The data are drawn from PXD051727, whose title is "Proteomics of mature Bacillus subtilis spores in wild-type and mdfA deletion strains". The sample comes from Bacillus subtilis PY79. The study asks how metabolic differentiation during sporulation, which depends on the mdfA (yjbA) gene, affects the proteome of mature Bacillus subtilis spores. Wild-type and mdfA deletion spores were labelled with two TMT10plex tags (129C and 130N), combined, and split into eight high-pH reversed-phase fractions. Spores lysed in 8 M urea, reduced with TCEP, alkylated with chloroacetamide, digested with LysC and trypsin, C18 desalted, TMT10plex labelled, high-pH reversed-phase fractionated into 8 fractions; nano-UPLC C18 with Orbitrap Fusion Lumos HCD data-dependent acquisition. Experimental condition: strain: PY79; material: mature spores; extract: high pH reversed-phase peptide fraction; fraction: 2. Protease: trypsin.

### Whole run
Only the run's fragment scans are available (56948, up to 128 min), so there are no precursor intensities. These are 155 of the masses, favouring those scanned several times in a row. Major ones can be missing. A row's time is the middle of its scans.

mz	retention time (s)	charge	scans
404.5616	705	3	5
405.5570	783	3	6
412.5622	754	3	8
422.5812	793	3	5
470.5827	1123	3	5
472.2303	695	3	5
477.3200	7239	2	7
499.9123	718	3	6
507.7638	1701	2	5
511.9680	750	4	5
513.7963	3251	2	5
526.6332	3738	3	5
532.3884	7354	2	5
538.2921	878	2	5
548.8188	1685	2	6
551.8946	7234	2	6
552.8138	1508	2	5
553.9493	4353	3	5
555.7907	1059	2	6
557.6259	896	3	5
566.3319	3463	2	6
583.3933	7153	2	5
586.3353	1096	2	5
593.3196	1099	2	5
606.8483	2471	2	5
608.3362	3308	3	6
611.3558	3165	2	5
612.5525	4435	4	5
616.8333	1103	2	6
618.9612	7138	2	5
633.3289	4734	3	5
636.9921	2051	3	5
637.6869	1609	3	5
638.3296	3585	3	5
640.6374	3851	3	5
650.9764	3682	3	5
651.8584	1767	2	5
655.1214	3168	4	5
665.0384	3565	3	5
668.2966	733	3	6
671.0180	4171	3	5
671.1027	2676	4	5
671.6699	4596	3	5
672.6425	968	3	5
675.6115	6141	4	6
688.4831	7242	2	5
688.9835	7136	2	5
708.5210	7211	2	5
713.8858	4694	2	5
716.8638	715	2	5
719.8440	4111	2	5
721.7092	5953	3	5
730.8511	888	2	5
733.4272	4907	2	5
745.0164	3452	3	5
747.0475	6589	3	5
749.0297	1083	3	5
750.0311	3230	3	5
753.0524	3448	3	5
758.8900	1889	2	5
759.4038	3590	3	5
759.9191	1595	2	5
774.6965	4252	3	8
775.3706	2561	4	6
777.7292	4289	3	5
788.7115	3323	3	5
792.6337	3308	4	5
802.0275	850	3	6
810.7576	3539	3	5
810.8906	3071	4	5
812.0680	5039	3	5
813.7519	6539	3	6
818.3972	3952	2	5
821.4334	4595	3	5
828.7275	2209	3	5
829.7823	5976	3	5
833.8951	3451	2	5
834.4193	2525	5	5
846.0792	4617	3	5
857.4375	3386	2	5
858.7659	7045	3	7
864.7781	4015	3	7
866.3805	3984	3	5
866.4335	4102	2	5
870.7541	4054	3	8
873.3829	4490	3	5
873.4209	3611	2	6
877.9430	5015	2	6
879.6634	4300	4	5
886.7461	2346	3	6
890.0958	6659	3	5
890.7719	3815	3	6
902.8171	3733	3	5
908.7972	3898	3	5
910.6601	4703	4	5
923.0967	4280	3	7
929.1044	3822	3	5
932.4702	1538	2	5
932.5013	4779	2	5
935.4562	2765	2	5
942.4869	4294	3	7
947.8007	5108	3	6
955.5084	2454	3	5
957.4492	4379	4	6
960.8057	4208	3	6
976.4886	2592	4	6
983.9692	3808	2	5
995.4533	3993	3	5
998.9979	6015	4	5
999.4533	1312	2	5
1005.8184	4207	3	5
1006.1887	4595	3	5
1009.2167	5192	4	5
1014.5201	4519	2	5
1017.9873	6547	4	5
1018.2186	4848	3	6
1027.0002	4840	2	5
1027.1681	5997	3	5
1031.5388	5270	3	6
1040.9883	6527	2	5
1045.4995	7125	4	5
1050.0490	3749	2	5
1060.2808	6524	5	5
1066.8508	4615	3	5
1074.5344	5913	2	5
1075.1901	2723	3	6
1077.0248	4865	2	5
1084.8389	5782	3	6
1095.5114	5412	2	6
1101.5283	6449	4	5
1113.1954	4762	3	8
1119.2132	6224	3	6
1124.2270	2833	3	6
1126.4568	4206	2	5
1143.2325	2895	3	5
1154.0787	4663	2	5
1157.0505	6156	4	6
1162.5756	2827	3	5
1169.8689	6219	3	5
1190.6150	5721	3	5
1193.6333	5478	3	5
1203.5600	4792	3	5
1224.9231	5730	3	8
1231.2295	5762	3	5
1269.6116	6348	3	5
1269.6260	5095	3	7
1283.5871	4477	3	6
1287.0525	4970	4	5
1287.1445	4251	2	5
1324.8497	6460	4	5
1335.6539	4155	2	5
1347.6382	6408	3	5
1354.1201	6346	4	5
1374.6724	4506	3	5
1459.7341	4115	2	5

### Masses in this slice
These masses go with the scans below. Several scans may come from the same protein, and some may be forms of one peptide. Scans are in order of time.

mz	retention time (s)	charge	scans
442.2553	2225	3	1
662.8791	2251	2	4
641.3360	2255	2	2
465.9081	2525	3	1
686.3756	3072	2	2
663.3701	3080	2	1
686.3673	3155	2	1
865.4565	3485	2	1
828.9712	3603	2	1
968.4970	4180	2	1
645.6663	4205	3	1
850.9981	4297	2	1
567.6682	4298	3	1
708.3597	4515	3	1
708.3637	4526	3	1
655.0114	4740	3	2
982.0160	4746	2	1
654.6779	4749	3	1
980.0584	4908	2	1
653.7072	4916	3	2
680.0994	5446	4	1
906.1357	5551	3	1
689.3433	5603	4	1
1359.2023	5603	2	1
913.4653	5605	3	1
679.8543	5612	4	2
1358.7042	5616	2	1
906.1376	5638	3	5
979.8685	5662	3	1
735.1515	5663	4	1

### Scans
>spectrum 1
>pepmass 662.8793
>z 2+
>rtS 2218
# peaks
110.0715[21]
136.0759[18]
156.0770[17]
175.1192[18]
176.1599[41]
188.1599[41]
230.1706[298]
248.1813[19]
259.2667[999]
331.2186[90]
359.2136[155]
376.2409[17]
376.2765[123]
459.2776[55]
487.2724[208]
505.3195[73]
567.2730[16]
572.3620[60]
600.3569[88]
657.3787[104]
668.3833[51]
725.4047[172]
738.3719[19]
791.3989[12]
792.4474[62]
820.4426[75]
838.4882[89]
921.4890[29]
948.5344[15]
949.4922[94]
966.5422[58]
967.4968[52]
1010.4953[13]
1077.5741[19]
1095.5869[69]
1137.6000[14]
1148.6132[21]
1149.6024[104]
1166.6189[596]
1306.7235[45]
Peaks accounted for: 136.08 is immonium Y, 230.17 is whole tag, 331.22 is a1, 359.21 is b1, 376.28 is y1, 459.28 is a2, 487.27 is b2, 505.32 is y2, 572.36 is a3, 600.36 is b3, 657.38 is b4, 668.38 is y3, 725.40 is y4, 792.45 is a5, 820.44 is b5, 838.49 is y5, 921.49 is a6, 948.53 is y6-H2O, 949.49 is b6, 966.54 is y6
Candidates, best first:
- [TMT6plex]-EQLGYEK[TMT6plex] (0.99)

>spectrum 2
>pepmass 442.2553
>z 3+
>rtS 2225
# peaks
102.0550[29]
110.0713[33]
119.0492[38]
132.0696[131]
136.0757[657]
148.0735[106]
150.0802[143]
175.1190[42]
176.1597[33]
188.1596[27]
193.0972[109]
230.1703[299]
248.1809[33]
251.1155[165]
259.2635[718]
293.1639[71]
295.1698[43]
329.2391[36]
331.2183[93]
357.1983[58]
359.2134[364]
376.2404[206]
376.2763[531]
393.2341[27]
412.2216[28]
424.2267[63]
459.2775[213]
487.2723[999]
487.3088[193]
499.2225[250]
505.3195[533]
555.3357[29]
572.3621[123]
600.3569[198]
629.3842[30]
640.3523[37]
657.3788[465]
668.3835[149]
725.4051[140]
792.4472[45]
Same neutral mass as scan 1, in a different charge state and at about the same time. The peaks in common include scan 1's b1, b2, b3, b4, y1, y2, y3 and y4.
Peaks accounted for: 102.06 is immonium E, 136.08 is immonium Y, 230.17 is whole tag, 331.22 is a1, 359.21 is b1, 376.28 is y1, 459.28 is a2, 487.27 is b2, 487.31 is y2-H2O, 505.32 is y2, 572.36 is a3, 600.36 is b3, 629.38 is a4, 640.35 is b4-NH3, 657.38 is b4, 668.38 is y3, 725.41 is y4
Candidates, best first:
- [TMT6plex]-EQLGYEK[TMT6plex] (0.99)

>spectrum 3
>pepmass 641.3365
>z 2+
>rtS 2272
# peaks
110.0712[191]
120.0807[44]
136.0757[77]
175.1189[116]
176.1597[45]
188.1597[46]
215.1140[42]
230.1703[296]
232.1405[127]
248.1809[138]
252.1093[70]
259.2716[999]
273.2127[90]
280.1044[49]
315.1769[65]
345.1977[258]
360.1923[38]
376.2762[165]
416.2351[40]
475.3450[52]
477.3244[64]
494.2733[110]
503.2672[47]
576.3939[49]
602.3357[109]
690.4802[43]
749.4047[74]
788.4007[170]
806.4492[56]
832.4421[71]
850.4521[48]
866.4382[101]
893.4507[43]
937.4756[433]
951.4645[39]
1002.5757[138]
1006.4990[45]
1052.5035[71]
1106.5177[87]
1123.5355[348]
Peaks accounted for: 136.08 is immonium Y, 175.12 is y1, 215.11 is y2-NH3, 230.17 is whole tag, 232.14 is y2, 273.21 is a1, 416.24 is b2, 494.27 is y4, 788.40 is b6, 866.44 is y8, 951.46 is b7
Candidates, best first:
- [TMT6plex]-ADGSLDYVGR (0.60)
- [TMT6plex]-DAGSLDYVGR (0.35)
The peaks leave doubt about the order of one residue pair.

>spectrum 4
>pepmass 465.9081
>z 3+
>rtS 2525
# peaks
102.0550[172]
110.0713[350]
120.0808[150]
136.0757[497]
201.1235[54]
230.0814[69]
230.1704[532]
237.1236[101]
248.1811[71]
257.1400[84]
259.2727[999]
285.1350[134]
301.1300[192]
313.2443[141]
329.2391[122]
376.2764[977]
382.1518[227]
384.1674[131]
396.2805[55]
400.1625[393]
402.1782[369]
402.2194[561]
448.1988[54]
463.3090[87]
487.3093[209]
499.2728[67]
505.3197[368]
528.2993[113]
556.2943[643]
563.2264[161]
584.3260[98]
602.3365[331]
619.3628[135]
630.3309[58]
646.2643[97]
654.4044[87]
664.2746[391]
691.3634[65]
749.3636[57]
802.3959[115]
Peaks accounted for: 102.06 is immonium E, 110.07 is immonium H, 120.08 is immonium F, 136.08 is immonium Y, 230.17 is whole tag, 237.12 is a2, 257.14 is internal HF-CO, 285.14 is internal HF, 301.13 is internal YH, 376.28 is y1, 384.17 is b3-H2O, 400.16 is internal HFD, 402.18 is b3, 448.20 is internal YHF, 487.31 is y2-H2O, 505.32 is y2, 563.23 is internal YHFD, 602.34 is y3-NH3, 619.36 is y3, 646.26 is b5-H2O, 664.27 is b5
Candidates, best first:
- TYHFDINEK[TMT6plex] (0.99)

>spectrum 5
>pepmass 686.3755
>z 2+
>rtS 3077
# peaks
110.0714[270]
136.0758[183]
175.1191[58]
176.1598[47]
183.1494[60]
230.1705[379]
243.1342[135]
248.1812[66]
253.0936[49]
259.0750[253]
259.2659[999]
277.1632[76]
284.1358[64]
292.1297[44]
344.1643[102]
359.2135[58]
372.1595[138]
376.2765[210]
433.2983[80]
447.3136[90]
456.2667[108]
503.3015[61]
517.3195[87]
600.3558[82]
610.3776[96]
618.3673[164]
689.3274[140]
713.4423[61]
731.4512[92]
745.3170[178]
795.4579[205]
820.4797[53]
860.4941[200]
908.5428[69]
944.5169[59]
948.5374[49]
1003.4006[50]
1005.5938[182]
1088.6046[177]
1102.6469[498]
Peaks accounted for: 110.07 is immonium H, 230.17 is whole tag, 284.14 is y2, 517.32 is b3, 600.36 is b4-H2O, 618.37 is b4, 713.44 is b5-H2O, 731.45 is b5, 860.49 is b6, 1088.60 is b8
Candidates, best first:
- [TMT6plex]-SSITIELN[Deamidated]HQ (0.60)
- [TMT6plex]-SSITIELNHQ as its M+1 isotope (0.30)
Either deamidation, or the instrument picked a heavier isotope.

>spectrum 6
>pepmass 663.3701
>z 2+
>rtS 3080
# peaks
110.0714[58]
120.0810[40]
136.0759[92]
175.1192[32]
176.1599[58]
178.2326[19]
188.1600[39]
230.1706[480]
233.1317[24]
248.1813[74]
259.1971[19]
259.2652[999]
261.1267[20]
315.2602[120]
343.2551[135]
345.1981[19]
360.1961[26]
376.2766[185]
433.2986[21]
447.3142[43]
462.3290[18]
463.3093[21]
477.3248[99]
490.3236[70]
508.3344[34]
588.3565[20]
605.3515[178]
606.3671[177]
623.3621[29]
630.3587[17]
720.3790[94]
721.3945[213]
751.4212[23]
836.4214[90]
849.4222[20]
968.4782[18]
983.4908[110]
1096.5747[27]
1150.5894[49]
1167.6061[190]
Peaks accounted for: 120.08 is immonium F, 230.17 is whole tag, 315.26 is a1, 343.26 is b1, 376.28 is y1, 462.33 is a2, 477.32 is y2, 490.32 is b2, 588.36 is y3-H2O, 605.35 is b3, 606.37 is y3, 720.38 is b4, 721.39 is y4, 836.42 is y5, 849.42 is b5, 983.49 is y6
Candidates, best first:
- [TMT6plex]-IFDN[Deamidated]ETK[TMT6plex] (0.99)

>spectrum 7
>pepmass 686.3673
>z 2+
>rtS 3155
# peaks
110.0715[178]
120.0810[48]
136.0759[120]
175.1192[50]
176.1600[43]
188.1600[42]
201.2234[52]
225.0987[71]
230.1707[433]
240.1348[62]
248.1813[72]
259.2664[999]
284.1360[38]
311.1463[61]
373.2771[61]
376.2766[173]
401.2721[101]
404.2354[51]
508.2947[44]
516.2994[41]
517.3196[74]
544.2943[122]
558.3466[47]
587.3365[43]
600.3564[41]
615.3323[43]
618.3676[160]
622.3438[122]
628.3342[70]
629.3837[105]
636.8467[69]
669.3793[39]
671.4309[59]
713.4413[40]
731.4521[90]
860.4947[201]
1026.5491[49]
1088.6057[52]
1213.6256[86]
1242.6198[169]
Peaks accounted for: 110.07 is immonium H, 230.17 is whole tag, 284.14 is y2, 404.24 is b2, 517.32 is b3, 600.36 is b4-H2O, 618.37 is b4, 713.44 is b5-H2O, 731.45 is b5, 860.49 is b6, 1088.61 is b8
Candidates, best first:
- [TMT6plex]-SSITIELN[Deamidated]HQ (0.90)

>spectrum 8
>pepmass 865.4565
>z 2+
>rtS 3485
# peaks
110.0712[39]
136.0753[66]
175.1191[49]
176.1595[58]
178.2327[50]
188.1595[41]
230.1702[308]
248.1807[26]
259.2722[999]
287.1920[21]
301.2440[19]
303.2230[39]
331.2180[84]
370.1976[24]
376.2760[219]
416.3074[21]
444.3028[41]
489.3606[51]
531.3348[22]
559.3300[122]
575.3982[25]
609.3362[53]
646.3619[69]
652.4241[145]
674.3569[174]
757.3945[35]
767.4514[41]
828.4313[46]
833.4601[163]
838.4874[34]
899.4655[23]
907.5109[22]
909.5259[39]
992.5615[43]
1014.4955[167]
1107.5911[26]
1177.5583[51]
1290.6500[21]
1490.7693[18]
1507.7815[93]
Peaks accounted for: 136.08 is immonium Y, 230.17 is whole tag, 303.22 is a1, 331.22 is b1, 376.28 is y1, 416.31 is a2, 444.30 is b2, 489.36 is y2, 531.33 is a3, 559.33 is b3, 646.36 is a4, 652.42 is y3, 674.36 is b4, 757.39 is b5-CH4SO, 767.45 is y4, 828.43 is b6-CH4SO, 833.46 is parent-CH4SO²⁺, 838.49 is y5, 899.47 is b7-CH4SO, 909.53 is y6, 992.56 is y7-CH4SO, 1014.50 is b8-CH4SO, 1107.59 is y8-CH4SO, 1177.56 is b9-CH4SO, 1290.65 is b10-CH4SO
Candidates, best first:
- [TMT6plex]-TLDDM[Oxidation]AADYIK[TMT6plex] (0.99)

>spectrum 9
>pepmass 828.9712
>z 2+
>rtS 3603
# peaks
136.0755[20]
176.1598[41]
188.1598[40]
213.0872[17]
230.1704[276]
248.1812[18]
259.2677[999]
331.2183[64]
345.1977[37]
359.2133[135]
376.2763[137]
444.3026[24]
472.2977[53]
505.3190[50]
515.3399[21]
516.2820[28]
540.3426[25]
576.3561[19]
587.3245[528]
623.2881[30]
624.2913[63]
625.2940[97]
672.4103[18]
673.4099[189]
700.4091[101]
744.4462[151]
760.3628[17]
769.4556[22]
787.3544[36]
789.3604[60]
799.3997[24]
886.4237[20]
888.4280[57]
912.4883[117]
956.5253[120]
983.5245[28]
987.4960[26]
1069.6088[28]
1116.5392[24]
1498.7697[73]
Peaks accounted for: 213.09 is internal PD, 230.17 is whole tag, 331.22 is a1, 359.21 is b1, 376.28 is y1, 444.30 is a2, 472.30 is b2, 505.32 is y2, 576.36 is y3, 587.32 is b3, 672.41 is a4, 673.41 is y4, 700.41 is b4, 744.45 is y5, 912.49 is b6, 956.53 is y7, 983.52 is b7, 1069.61 is y8
Candidates, best first:
- [TMT6plex]-ELDLPDAPAEK[TMT6plex] as its M+1 isotope (0.99)

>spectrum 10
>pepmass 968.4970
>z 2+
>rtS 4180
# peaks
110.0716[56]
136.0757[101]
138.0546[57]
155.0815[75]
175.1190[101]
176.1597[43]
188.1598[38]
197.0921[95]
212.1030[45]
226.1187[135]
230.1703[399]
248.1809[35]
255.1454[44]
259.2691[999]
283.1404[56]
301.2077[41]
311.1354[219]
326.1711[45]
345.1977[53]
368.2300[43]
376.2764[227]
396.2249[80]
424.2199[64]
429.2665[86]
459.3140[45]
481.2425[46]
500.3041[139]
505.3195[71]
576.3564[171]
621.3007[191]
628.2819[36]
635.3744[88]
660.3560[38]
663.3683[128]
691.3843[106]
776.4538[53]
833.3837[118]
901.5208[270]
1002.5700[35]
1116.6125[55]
Peaks accounted for: 136.08 is immonium Y, 175.12 is y1, 230.17 is whole tag, 301.21 is b1, 326.17 is internal PLD, 429.27 is b3, 500.30 is b4, 621.30 is y5, 635.37 is a5, 663.37 is b5, 776.45 is b6, 833.38 is y7
Candidates, best first:
- [TMT6plex]-AGAAYLPLDPDYPADR as its M+2 isotope (0.99)

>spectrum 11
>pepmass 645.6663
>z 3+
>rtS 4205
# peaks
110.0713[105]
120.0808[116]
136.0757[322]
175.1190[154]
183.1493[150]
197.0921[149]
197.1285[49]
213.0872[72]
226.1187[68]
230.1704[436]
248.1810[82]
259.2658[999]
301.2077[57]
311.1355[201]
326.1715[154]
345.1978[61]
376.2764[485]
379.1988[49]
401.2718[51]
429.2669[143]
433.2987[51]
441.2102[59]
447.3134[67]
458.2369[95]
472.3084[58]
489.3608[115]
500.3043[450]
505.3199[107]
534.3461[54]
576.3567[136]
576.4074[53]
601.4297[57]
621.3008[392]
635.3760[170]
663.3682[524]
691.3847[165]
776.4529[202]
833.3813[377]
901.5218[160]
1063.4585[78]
Peaks accounted for: 136.08 is immonium Y, 175.12 is y1, 230.17 is whole tag, 301.21 is b1, 326.17 is internal PLD, 401.27 is a3, 429.27 is b3, 441.21 is y4-NH3, 458.24 is y4, 472.31 is a4, 500.30 is b4, 621.30 is y5, 635.38 is a5, 663.37 is b5, 776.45 is b6, 833.38 is y7
Candidates, best first:
- [TMT6plex]-AGAAYLPLDPDYPADR as its M+1 isotope (0.99)

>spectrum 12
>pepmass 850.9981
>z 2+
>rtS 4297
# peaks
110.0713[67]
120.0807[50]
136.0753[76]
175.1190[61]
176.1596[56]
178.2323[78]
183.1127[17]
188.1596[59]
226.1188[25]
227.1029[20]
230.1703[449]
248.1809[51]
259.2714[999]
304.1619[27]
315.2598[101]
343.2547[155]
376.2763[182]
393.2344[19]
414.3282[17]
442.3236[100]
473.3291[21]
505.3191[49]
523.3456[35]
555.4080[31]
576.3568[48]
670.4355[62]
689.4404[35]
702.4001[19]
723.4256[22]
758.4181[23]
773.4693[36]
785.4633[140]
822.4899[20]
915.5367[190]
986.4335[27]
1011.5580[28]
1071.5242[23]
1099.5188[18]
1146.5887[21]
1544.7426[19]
Peaks accounted for: 230.17 is whole tag, 315.26 is a1, 343.25 is b1, 376.28 is y1, 414.33 is a2, 442.32 is b2, 505.32 is y2, 555.41 is b3, 576.36 is y3, 670.44 is b4, 689.44 is y4, 785.46 is b5, 915.54 is y6, 1011.56 is b7
Candidates, best first:
- [TMT6plex]-IVLDDPELAEK[TMT6plex] as its M+1 isotope (0.99)

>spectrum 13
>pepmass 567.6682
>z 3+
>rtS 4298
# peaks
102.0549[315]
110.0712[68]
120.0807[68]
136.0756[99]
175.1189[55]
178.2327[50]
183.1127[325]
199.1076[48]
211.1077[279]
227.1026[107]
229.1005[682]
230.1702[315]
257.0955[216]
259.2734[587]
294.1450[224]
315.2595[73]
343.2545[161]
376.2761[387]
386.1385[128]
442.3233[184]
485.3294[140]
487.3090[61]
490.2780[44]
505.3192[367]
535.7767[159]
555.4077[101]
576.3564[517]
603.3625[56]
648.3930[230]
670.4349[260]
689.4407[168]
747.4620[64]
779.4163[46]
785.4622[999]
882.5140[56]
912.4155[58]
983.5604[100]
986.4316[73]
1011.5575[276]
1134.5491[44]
Peaks accounted for: 102.05 is immonium E, 199.11 is internal PE-CO, 227.10 is internal PE, 230.17 is whole tag, 315.26 is a1, 343.25 is b1, 376.28 is y1, 442.32 is b2, 487.31 is y2-H2O, 505.32 is y2, 555.41 is b3, 576.36 is y3, 670.43 is b4, 689.44 is y4, 785.46 is b5, 882.51 is b6, 983.56 is a7, 1011.56 is b7
Candidates, best first:
- [TMT6plex]-IVLDDPELAEK[TMT6plex] as its M+1 isotope (0.99)

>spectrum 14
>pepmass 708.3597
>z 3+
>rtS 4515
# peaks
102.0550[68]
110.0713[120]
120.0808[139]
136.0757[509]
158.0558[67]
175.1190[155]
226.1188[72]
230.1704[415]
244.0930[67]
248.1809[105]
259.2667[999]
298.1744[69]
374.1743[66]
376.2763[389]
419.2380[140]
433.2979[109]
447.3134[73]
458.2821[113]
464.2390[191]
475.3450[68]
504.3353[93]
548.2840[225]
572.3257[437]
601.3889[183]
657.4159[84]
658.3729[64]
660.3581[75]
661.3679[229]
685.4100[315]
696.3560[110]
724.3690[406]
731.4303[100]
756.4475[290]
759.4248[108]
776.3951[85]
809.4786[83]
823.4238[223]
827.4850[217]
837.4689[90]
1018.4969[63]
Peaks accounted for: 102.06 is immonium E, 120.08 is immonium F, 136.08 is immonium Y, 175.12 is y1, 226.12 is y3²⁺, 230.17 is whole tag, 374.17 is internal PFE, 458.28 is b2, 548.28 is y4, 572.33 is b3, 657.42 is a4, 661.37 is y5, 685.41 is b4, 756.45 is b5, 776.40 is y6, 809.48 is b6-H2O, 827.49 is b6, 1018.50 is y8
Candidates, best first:
- [TMT6plex]-EVNLAAYDNQDLPFER (0.99)

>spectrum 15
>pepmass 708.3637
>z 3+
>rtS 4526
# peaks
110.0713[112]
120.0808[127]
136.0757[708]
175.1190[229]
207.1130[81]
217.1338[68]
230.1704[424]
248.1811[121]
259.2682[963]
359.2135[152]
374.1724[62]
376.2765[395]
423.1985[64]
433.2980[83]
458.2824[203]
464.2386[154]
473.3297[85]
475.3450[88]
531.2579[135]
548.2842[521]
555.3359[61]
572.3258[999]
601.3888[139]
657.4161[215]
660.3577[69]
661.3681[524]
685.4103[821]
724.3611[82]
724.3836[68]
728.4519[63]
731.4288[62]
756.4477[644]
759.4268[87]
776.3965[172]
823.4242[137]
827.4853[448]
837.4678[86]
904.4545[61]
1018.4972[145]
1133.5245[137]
The same precursor as scan 14 and at about the same time. Recurring here: scan 14's b4, b5, b6, y1, y4, y5, y6 and y8.
Peaks accounted for: 120.08 is immonium F, 136.08 is immonium Y, 175.12 is y1, 230.17 is whole tag, 359.21 is b1, 374.17 is internal PFE, 458.28 is b2, 531.26 is y4-NH3, 548.28 is y4, 572.33 is b3, 657.42 is a4, 661.37 is y5, 685.41 is b4, 728.45 is a5, 756.45 is b5, 776.40 is y6, 827.49 is b6, 904.45 is y7, 1018.50 is y8, 1133.52 is y9
Candidates, best first:
- [TMT6plex]-EVNLAAYDNQDLPFER (0.90)

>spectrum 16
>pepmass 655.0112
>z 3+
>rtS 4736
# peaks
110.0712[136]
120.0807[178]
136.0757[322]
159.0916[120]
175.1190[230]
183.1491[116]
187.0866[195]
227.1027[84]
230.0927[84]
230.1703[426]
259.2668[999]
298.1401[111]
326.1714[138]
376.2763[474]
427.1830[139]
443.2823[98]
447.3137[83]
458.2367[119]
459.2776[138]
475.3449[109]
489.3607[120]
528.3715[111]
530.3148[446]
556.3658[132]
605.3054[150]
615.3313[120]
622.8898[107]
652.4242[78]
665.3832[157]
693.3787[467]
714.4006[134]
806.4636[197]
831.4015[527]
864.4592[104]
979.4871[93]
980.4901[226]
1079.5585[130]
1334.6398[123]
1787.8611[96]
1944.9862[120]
Peaks accounted for: 120.08 is immonium F, 136.08 is immonium Y, 175.12 is y1, 230.17 is whole tag, 326.17 is internal PLD, 458.24 is y4, 459.28 is b3, 530.31 is b4, 605.31 is y5, 665.38 is a5, 693.38 is b5, 806.46 is b6, 831.40 is y7
Candidates, best first:
- [TMT6plex]-TGAAYLPLDPEFPADR as its M+1 isotope (0.99)

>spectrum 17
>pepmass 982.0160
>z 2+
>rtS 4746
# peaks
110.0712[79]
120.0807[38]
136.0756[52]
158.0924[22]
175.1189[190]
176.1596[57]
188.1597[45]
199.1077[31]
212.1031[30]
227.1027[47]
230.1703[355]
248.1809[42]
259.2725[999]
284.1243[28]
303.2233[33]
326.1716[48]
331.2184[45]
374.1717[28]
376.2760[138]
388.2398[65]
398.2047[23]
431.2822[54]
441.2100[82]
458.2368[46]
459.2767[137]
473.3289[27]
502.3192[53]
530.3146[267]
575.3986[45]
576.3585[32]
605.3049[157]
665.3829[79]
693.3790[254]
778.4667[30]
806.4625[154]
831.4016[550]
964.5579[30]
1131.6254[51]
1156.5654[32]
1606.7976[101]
Peaks accounted for: 120.08 is immonium F, 136.08 is immonium Y, 158.09 is y1-NH3, 175.12 is y1, 199.11 is internal PE-CO, 227.10 is internal PE, 230.17 is whole tag, 284.12 is internal PAD, 303.22 is a1, 326.17 is internal PLD, 331.22 is b1, 374.17 is internal PEF, 388.24 is b2, 431.28 is a3, 441.21 is y4-NH3, 458.24 is y4, 459.28 is b3, 502.32 is a4, 530.31 is b4, 605.30 is y5, 665.38 is a5, 693.38 is b5, 778.47 is a6, 806.46 is b6, 831.40 is y7, 1131.63 is b9, 1156.57 is y10
Candidates, best first:
- [TMT6plex]-TGAAYLPLDPEFPADR as its M+1 isotope (0.99)

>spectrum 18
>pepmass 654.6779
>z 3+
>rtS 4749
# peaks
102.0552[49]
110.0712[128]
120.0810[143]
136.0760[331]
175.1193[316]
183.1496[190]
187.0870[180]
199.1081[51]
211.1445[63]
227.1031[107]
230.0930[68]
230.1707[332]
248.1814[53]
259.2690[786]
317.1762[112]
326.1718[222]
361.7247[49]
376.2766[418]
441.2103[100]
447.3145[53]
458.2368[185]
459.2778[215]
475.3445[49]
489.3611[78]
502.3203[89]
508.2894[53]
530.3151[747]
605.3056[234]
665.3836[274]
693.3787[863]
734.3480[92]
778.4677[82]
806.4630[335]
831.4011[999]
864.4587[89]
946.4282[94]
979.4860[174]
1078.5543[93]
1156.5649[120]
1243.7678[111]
Peaks accounted for: 102.06 is immonium E, 120.08 is immonium F, 136.08 is immonium Y, 175.12 is y1, 183.15 is internal LP-CO, 199.11 is internal PE-CO, 211.14 is internal LP, 227.10 is internal PE, 230.17 is whole tag, 326.17 is internal PLD, 441.21 is y4-NH3, 458.24 is y4, 459.28 is b3, 502.32 is a4, 530.32 is b4, 605.31 is y5, 665.38 is a5, 693.38 is b5, 734.35 is y6, 778.47 is a6, 806.46 is b6, 831.40 is y7, 946.43 is y8, 1156.56 is y10
Candidates, best first:
- [TMT6plex]-TGAAYLPLDPEFPADR (0.99)

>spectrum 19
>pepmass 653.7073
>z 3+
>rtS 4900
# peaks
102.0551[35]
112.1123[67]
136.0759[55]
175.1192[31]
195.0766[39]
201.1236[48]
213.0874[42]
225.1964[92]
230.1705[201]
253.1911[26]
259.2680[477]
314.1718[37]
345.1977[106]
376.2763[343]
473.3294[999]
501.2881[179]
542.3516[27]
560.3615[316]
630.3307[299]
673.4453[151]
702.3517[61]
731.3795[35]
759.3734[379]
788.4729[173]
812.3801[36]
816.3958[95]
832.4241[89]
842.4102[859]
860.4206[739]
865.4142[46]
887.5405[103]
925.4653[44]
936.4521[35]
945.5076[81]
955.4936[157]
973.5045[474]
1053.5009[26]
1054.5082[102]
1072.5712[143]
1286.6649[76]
Peaks accounted for: 102.06 is immonium E, 201.12 is internal LS, 230.17 is whole tag, 314.17 is internal VVD, 345.20 is b1, 376.28 is y1, 473.33 is y2, 501.29 is b3, 542.35 is y3-H2O, 560.36 is y3, 630.33 is b4, 673.45 is y4, 731.38 is a5, 759.37 is b5, 788.47 is y5, 832.42 is a6, 842.41 is b6-H2O, 860.42 is b6, 887.54 is y6, 945.51 is a7, 955.49 is b7-H2O, 973.50 is b7, 1072.57 is b8, 1286.66 is b10
Candidates, best first:
- [TMT6plex]-N[Deamidated]GVEETLVVDLSPK[TMT6plex] (0.99)

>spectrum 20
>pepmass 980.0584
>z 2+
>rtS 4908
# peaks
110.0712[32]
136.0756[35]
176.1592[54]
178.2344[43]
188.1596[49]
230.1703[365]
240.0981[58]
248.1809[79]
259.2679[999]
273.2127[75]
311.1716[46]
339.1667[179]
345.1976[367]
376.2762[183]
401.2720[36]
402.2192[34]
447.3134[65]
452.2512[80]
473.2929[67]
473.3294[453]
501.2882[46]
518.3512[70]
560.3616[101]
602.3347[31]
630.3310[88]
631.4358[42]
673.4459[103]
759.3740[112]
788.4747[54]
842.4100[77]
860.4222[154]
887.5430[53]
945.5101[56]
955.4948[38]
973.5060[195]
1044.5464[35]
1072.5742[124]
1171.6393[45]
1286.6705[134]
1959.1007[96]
Same neutral mass as scan 19, at another charge and at about the same time. Shared peaks include that scan's b8, b10, y1, y2, y3, y4, y5 and y6.
Peaks accounted for: 230.17 is whole tag, 345.20 is b1, 376.28 is y1, 402.22 is b2, 473.29 is a3, 473.33 is y2, 501.29 is b3, 560.36 is y3, 602.33 is a4, 630.33 is b4, 673.45 is y4, 759.37 is b5, 788.47 is y5, 842.41 is b6-H2O, 860.42 is b6, 887.54 is y6, 945.51 is a7, 955.49 is b7-H2O, 973.51 is b7, 1072.57 is b8, 1171.64 is b9, 1286.67 is b10, 1959.10 is parent
Candidates, best first:
- [TMT6plex]-N[Deamidated]GVEETLVVDLSPK[TMT6plex] (0.99)

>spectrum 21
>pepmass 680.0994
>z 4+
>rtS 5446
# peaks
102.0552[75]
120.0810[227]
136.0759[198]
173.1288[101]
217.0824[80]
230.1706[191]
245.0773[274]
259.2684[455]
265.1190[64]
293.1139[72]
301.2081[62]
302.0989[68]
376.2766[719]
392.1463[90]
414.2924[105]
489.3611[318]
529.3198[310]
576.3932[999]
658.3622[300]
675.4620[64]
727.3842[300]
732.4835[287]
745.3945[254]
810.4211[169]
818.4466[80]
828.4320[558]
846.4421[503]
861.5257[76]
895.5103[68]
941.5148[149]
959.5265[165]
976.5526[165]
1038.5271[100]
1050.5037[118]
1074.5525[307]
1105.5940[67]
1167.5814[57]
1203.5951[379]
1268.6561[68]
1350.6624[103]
Peaks accounted for: 102.06 is immonium E, 120.08 is immonium F, 136.08 is immonium Y, 217.08 is internal ES, 230.17 is whole tag, 245.08 is internal DE, 265.12 is internal YE-CO, 293.11 is internal YE, 301.21 is b1, 302.10 is internal N[Deamidated]EG, 376.28 is y1, 392.15 is internal DEF, 414.29 is b2, 489.36 is y2, 529.32 is b3, 576.39 is y3, 658.36 is b4, 675.46 is y4, 727.38 is b5-H2O, 732.48 is y5, 745.39 is b5, 818.45 is a6, 828.43 is b6-H2O, 846.44 is b6, 861.53 is y6, 941.51 is b7-H2O, 959.53 is b7, 976.55 is y7, 1074.55 is b8, 1105.59 is y8, 1203.60 is b9, 1268.66 is y9, 1350.66 is b10
Candidates, best first:
- [TMT6plex]-AIDESTIDEFVYEN[Deamidated]EGVSLK[TMT6plex] (0.99)

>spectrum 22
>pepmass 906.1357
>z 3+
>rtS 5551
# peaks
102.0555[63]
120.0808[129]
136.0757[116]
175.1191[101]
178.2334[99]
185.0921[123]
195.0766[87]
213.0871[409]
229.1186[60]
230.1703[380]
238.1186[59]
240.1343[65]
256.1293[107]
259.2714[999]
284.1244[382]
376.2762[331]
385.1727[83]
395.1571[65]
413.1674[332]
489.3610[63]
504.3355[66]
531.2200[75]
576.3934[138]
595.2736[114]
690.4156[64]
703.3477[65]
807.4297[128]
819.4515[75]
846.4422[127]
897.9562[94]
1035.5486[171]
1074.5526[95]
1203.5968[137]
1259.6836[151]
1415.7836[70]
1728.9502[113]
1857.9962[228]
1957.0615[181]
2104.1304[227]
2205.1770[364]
Against scan 21, this peptide measures about 0.98 Da lighter. Shared peaks include scan 21's b6, b8, b9, y1, y2 and y3.
Peaks accounted for: 102.06 is immonium E, 120.08 is immonium F, 136.08 is immonium Y, 230.17 is whole tag, 376.28 is y1, 489.36 is y2, 576.39 is y3, 846.44 is b6, 1074.55 is b8, 1203.60 is b9
Candidates, best first:
- [TMT6plex]-AIDESTIDEFVYENEGVSLK[TMT6plex] (0.90)

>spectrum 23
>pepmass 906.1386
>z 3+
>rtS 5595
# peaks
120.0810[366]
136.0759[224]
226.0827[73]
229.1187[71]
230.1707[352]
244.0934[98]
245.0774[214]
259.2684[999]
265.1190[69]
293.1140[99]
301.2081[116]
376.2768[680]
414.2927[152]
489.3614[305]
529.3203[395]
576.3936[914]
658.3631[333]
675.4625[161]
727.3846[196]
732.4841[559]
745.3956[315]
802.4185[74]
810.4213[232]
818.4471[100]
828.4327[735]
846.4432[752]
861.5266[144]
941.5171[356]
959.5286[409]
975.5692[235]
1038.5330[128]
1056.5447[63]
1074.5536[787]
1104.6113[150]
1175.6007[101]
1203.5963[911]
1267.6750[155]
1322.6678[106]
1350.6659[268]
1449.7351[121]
The same precursor as scan 22. Recurring here: that scan's b6, b8, b9, y1, y2 and y3.
Peaks accounted for: 120.08 is immonium F, 136.08 is immonium Y, 226.08 is internal EN-H2O, 229.12 is internal ID, 230.17 is whole tag, 244.09 is internal EN, 245.08 is internal DE, 265.12 is internal YE-CO, 293.11 is internal YE, 301.21 is b1, 376.28 is y1, 414.29 is b2, 489.36 is y2, 529.32 is b3, 576.39 is y3, 658.36 is b4, 675.46 is y4, 727.38 is b5-H2O, 732.48 is y5, 745.40 is b5, 818.45 is a6, 828.43 is b6-H2O, 846.44 is b6, 861.53 is y6, 941.52 is b7-H2O, 959.53 is b7, 975.57 is y7, 1056.54 is b8-H2O, 1074.55 is b8, 1104.61 is y8, 1175.60 is a9, 1203.60 is b9, 1267.68 is y9, 1322.67 is a10, 1350.67 is b10, 1449.74 is b11
Candidates, best first:
- [TMT6plex]-AIDESTIDEFVYENEGVSLK[TMT6plex] (0.99)

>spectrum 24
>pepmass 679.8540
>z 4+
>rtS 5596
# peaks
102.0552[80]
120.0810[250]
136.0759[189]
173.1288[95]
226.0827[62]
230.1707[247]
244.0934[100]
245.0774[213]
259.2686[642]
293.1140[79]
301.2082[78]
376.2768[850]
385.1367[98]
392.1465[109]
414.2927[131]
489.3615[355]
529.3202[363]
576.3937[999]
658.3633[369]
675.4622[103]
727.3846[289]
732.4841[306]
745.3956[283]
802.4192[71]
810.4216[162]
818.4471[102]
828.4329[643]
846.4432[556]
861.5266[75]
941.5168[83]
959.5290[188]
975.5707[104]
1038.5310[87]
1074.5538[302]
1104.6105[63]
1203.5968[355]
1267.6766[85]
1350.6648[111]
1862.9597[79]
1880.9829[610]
Same neutral mass as scan 22, at another charge. Recurring here: that scan's b6, b8, b9, y1, y2 and y3.
Peaks accounted for: 102.06 is immonium E, 120.08 is immonium F, 136.08 is immonium Y, 226.08 is internal EN-H2O, 230.17 is whole tag, 244.09 is internal EN, 245.08 is internal DE, 293.11 is internal YE, 301.21 is b1, 376.28 is y1, 392.15 is internal DEF, 414.29 is b2, 489.36 is y2, 529.32 is b3, 576.39 is y3, 658.36 is b4, 675.46 is y4, 727.38 is b5-H2O, 732.48 is y5, 745.40 is b5, 818.45 is a6, 828.43 is b6-H2O, 846.44 is b6, 861.53 is y6, 941.52 is b7-H2O, 959.53 is b7, 975.57 is y7, 1074.55 is b8, 1104.61 is y8, 1203.60 is b9, 1267.68 is y9, 1350.66 is b10
Candidates, best first:
- [TMT6plex]-AIDESTIDEFVYENEGVSLK[TMT6plex] (0.99)

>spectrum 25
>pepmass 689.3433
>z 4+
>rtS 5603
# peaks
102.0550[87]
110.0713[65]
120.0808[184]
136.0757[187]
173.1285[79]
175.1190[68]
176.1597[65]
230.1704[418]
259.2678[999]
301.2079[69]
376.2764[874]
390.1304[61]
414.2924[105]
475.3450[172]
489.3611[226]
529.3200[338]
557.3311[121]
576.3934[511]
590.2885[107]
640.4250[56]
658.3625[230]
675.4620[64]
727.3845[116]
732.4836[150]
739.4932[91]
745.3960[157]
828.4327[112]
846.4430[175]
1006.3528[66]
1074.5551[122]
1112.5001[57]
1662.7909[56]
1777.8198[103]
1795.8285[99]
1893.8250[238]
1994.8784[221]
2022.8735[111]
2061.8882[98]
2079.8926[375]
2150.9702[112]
Against scan 23, this peptide measures about 37.95 Da heavier. Shared peaks include that scan's b5, b6, b8, y1, y2, y3, y4 and y5.
Peaks accounted for: 102.06 is immonium E, 120.08 is immonium F, 136.08 is immonium Y, 230.17 is whole tag, 301.21 is b1, 376.28 is y1, 414.29 is b2, 489.36 is y2, 529.32 is b3, 576.39 is y3, 658.36 is b4, 675.46 is y4, 727.38 is b5-H2O, 732.48 is y5, 745.40 is b5, 828.43 is b6-H2O, 846.44 is b6, 1074.56 is b8, 1662.79 is y12-H2O, 1777.82 is y13-H2O, 1795.83 is y13, 1893.83 is b14, 1994.88 is a15, 2022.87 is b15, 2061.89 is b16-H2O, 2079.89 is b16
Candidates, best first:
- [TMT6plex]-AIDESTIDEFVYENEGVSLK[TMT6plex] and a potassium ion in place of a proton (+37.956 Da), position not fixed by the fragments (0.90)

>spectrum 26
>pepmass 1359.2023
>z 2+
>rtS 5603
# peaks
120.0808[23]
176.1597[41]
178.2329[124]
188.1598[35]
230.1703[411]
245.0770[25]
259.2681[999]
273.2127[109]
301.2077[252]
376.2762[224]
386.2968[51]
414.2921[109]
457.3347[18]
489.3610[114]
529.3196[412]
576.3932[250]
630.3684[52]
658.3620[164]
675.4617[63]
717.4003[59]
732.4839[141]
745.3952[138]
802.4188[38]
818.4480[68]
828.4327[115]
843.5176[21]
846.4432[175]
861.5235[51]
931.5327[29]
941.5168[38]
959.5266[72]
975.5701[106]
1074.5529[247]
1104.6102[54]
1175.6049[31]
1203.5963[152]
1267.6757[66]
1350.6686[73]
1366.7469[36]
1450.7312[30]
Peaks accounted for: 120.08 is immonium F, 230.17 is whole tag, 245.08 is internal DE, 273.21 is a1, 301.21 is b1, 376.28 is y1, 386.30 is a2, 414.29 is b2, 489.36 is y2, 529.32 is b3, 576.39 is y3, 630.37 is a4, 658.36 is b4, 675.46 is y4, 717.40 is a5, 732.48 is y5, 745.40 is b5, 818.45 is a6, 828.43 is b6-H2O, 843.52 is y6-H2O, 846.44 is b6, 861.52 is y6, 931.53 is a7, 941.52 is b7-H2O, 959.53 is b7, 975.57 is y7, 1074.55 is b8, 1104.61 is y8, 1175.60 is a9, 1203.60 is b9, 1267.68 is y9, 1350.67 is b10, 1366.75 is y10
Candidates, best first:
- [TMT6plex]-AIDESTIDEFVYENEGVSLK[TMT6plex] as its M+1 isotope (0.99)

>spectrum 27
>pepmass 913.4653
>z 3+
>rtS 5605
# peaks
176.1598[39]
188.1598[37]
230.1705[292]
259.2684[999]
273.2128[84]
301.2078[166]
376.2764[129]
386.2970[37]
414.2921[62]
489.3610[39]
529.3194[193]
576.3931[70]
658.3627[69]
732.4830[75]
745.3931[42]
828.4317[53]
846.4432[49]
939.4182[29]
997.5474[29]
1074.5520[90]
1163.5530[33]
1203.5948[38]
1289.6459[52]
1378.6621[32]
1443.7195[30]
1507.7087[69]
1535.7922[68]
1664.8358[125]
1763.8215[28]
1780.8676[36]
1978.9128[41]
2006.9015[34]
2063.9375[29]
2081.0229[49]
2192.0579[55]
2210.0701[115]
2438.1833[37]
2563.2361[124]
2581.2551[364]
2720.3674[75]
Against scan 23, this peptide measures about 21.98 Da heavier. Recurring here: that scan's b5, b6, b8, b9, y1, y2, y3 and y5. Shifted by that mass: scan 23's y9 to 1289.65.
Peaks accounted for: 230.17 is whole tag, 273.21 is a1, 301.21 is b1, 376.28 is y1, 386.30 is a2, 414.29 is b2, 489.36 is y2, 529.32 is b3, 576.39 is y3, 658.36 is b4, 732.48 is y5, 745.39 is b5, 828.43 is b6-H2O, 846.44 is b6, 1074.55 is b8, 1203.59 is b9, 1289.65 is y9, 1535.79 is y11, 1664.84 is y12, 1763.82 is b13, 1978.91 is a15, 2006.90 is b15, 2063.94 is b16, 2081.02 is y16, 2192.06 is y17-H2O, 2210.07 is y17, 2438.18 is y19
Candidates, best first:
- [TMT6plex]-AIDESTIDEFVYENEGVSLK[TMT6plex] with a sodium ion in place of a proton (+21.982 Da) (unlocalised) (0.90)

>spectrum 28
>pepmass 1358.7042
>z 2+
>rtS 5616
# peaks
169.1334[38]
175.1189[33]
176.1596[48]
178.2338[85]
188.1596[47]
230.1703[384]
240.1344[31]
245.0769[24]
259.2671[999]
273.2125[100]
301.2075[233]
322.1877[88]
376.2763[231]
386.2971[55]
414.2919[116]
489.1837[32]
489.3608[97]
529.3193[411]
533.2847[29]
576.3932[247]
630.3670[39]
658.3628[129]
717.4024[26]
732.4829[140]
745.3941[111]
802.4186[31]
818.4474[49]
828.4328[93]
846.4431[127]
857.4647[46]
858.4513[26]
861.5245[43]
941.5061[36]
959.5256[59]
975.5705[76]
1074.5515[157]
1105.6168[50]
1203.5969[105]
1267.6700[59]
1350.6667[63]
The same neutral mass as scan 23, in a different charge state and at about the same time. Recurring here: that scan's b10, y1, y2, y3, y5, y6, y7 and y9.
Peaks accounted for: 230.17 is whole tag, 245.08 is internal DE, 273.21 is a1, 301.21 is b1, 376.28 is y1, 386.30 is a2, 414.29 is b2, 489.36 is y2, 529.32 is b3, 576.39 is y3, 630.37 is a4, 658.36 is b4, 717.40 is a5, 732.48 is y5, 745.39 is b5, 818.45 is a6, 828.43 is b6-H2O, 846.44 is b6, 861.52 is y6, 959.53 is b7, 975.57 is y7, 1074.55 is b8, 1203.60 is b9, 1267.67 is y9, 1350.67 is b10
Candidates, best first:
- [TMT6plex]-AIDESTIDEFVYENEGVSLK[TMT6plex] (0.99)

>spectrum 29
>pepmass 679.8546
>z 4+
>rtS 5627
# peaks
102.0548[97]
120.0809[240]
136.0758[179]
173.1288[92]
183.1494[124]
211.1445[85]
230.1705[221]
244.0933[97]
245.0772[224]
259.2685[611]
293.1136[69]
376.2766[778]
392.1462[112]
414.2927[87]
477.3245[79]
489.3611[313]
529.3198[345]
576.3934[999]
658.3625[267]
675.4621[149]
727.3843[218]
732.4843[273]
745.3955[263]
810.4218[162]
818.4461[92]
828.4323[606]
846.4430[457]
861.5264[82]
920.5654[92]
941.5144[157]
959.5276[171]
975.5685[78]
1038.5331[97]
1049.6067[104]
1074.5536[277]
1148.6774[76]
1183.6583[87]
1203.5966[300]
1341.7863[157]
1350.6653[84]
Same precursor as scan 24. Recurring here: scan 24's b10, y1, y2, y3, y4, y5, y6 and y7.
Peaks accounted for: 102.05 is immonium E, 120.08 is immonium F, 136.08 is immonium Y, 230.17 is whole tag, 244.09 is internal EN, 245.08 is internal DE, 293.11 is internal YE, 376.28 is y1, 392.15 is internal DEF, 414.29 is b2, 489.36 is y2, 529.32 is b3, 576.39 is y3, 658.36 is b4, 675.46 is y4, 727.38 is b5-H2O, 732.48 is y5, 745.40 is b5, 818.45 is a6, 828.43 is b6-H2O, 846.44 is b6, 861.53 is y6, 941.51 is b7-H2O, 959.53 is b7, 975.57 is y7, 1074.55 is b8, 1203.60 is b9, 1350.67 is b10
Candidates, best first:
- [TMT6plex]-AIDESTIDEFVYENEGVSLK[TMT6plex] (0.99)

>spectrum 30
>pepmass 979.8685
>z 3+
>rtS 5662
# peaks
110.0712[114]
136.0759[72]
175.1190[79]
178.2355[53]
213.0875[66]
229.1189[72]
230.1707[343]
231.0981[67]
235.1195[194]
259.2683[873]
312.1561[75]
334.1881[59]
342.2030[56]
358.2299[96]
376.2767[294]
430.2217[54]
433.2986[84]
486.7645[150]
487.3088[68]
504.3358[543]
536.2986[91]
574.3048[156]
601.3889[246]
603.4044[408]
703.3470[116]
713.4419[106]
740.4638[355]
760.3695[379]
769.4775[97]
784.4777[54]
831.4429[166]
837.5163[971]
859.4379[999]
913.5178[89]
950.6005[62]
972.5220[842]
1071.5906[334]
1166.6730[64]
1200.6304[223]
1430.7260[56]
Peaks accounted for: 110.07 is immonium H, 213.09 is internal ET-H2O, 229.12 is internal VE, 230.17 is whole tag, 231.10 is internal ET, 235.12 is internal PH, 334.19 is internal PHV, 342.20 is internal IVE, 358.23 is b1, 376.28 is y1, 487.31 is y2-NH3, 504.34 is y2, 574.30 is b3, 603.40 is y3, 703.35 is b4, 740.46 is y4, 760.37 is b5, 831.44 is a6, 837.52 is y5, 859.44 is b6, 950.60 is y6, 972.52 is b7, 1071.59 is b8, 1166.67 is y8, 1200.63 is b9, 1430.73 is b11
Candidates, best first:
- [TMT6plex]-QTDEGVIVETEIDLSELPHVQK[TMT6plex] (0.99)
Likely co-fragmented peptide: [TMT6plex]-QLLEAESEDAIIDIINQHDK[TMT6plex]DDDEEEEEEEAAPAPAGK[TMT6plex], charge 5, m/z 979.49; its peaks: 433.30 is y2, 601.39 is y4, 713.44 is b4, 769.48 is y6, 784.48 is b5, 913.52 is b6

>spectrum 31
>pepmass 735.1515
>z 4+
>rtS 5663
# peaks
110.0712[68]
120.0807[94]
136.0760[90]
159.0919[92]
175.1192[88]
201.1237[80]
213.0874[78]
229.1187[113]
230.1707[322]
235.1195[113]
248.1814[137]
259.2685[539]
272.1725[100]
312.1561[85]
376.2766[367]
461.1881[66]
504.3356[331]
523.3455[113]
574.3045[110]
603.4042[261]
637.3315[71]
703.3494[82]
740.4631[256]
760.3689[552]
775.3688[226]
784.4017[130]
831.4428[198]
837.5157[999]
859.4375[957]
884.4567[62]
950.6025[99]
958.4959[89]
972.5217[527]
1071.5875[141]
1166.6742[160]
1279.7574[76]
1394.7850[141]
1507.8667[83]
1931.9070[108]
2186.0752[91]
The same neutral mass as scan 30, at another charge and at about the same time. Shared peaks include scan 30's b8, y1, y2, y3, y4, y5, y6 and y8.
Peaks accounted for: 110.07 is immonium H, 201.12 is internal LS, 229.12 is internal VE, 230.17 is whole tag, 235.12 is internal PH, 376.28 is y1, 504.34 is y2, 574.30 is b3, 603.40 is y3, 703.35 is b4, 740.46 is y4, 760.37 is b5, 831.44 is a6, 837.52 is y5, 859.44 is b6, 950.60 is y6, 972.52 is b7, 1071.59 is b8, 1166.67 is y8, 1279.76 is y9, 1394.79 is y10, 1507.87 is y11
Candidates, best first:
- [TMT6plex]-QTDEGVIVETEIDLSELPHVQK[TMT6plex] (0.99)

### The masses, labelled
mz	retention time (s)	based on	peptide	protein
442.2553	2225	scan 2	[TMT6plex]-EQLGYEK[TMT6plex]	ytpR
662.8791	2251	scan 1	[TMT6plex]-EQLGYEK[TMT6plex]	ytpR
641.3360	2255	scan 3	[TMT6plex]-ADGSLDYVGR (uncertain)	dhbF, if the peptide is right
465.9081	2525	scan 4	TYHFDINEK[TMT6plex]	galM
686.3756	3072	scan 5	[TMT6plex]-SSITIELN[Deamidated]HQ (uncertain)	galM
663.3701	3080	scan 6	[TMT6plex]-IFDN[Deamidated]ETK[TMT6plex]	ytpR
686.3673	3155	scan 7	[TMT6plex]-SSITIELN[Deamidated]HQ	galM
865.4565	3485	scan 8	[TMT6plex]-TLDDM[Oxidation]AADYIK[TMT6plex]	dhbF
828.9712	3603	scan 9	[TMT6plex]-ELDLPDAPAEK[TMT6plex] as its M+1 isotope	ytpR
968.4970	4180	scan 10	[TMT6plex]-AGAAYLPLDPDYPADR as its M+2 isotope	dhbF
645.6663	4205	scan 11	[TMT6plex]-AGAAYLPLDPDYPADR as its M+1 isotope	dhbF
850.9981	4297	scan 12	[TMT6plex]-IVLDDPELAEK[TMT6plex] as its M+1 isotope	dhbF
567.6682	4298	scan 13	[TMT6plex]-IVLDDPELAEK[TMT6plex] as its M+1 isotope	dhbF
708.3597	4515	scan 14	[TMT6plex]-EVNLAAYDNQDLPFER	dhbF
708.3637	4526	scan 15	[TMT6plex]-EVNLAAYDNQDLPFER	dhbF
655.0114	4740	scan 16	[TMT6plex]-TGAAYLPLDPEFPADR as its M+1 isotope	dhbF
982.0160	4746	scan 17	[TMT6plex]-TGAAYLPLDPEFPADR as its M+1 isotope	dhbF
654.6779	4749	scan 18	[TMT6plex]-TGAAYLPLDPEFPADR	dhbF
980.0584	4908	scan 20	[TMT6plex]-N[Deamidated]GVEETLVVDLSPK[TMT6plex]	ytpR
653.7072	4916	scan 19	[TMT6plex]-N[Deamidated]GVEETLVVDLSPK[TMT6plex]	ytpR
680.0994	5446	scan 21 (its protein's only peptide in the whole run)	[TMT6plex]-AIDESTIDEFVYEN[Deamidated]EGVSLK[TMT6plex]	accB (rests on one peptide)
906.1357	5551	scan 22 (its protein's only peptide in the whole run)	[TMT6plex]-AIDESTIDEFVYENEGVSLK[TMT6plex]	accB (rests on one peptide)
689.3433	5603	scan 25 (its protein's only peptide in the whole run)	[TMT6plex]-AIDESTIDEFVYENEGVSLK[TMT6plex] + a potassium ion in place of a proton (+37.956 Da) (site open)	accB (rests on one peptide)
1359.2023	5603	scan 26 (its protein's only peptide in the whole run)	[TMT6plex]-AIDESTIDEFVYENEGVSLK[TMT6plex] as its M+1 isotope	accB (rests on one peptide)
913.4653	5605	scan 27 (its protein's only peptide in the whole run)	[TMT6plex]-AIDESTIDEFVYENEGVSLK[TMT6plex] with a sodium ion in place of a proton (+21.982 Da); the site is not settled	accB (rests on one peptide)
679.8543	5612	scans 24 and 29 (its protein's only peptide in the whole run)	[TMT6plex]-AIDESTIDEFVYENEGVSLK[TMT6plex]	accB (rests on one peptide)
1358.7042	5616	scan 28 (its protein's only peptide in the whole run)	[TMT6plex]-AIDESTIDEFVYENEGVSLK[TMT6plex]	accB (rests on one peptide)
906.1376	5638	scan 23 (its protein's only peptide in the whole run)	[TMT6plex]-AIDESTIDEFVYENEGVSLK[TMT6plex]	accB (rests on one peptide)
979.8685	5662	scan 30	[TMT6plex]-QTDEGVIVETEIDLSELPHVQK[TMT6plex]	galM
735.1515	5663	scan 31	[TMT6plex]-QTDEGVIVETEIDLSELPHVQK[TMT6plex]	galM

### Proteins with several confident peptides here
- Scans 1, 2, 6, 9, 19 and 20: 4 peptides of DUF4479 domain-containing protein (ytpR, A0AAP2PVR7). These scans cover residues 24-30, 37-43, 82-95 and 174-184 of its 201 residues.
- Scans 4, 5, 7, 30 and 31: 3 peptides of Aldose 1-epimerase (galM, P39840). These scans cover residues 86-94, 116-137 and 316-325 of its 325 residues.
- Scans 8, 10, 11, 12, 13, 14, 15, 16, 17 and 18: 5 peptides of Dimodular nonribosomal peptide synthase (dhbF, P45745). These scans cover residues 531-546, 1364-1379, 1587-1602, 1634-1644 and 2174-2184 of its 2378 residues. Scan 3 may belong here too.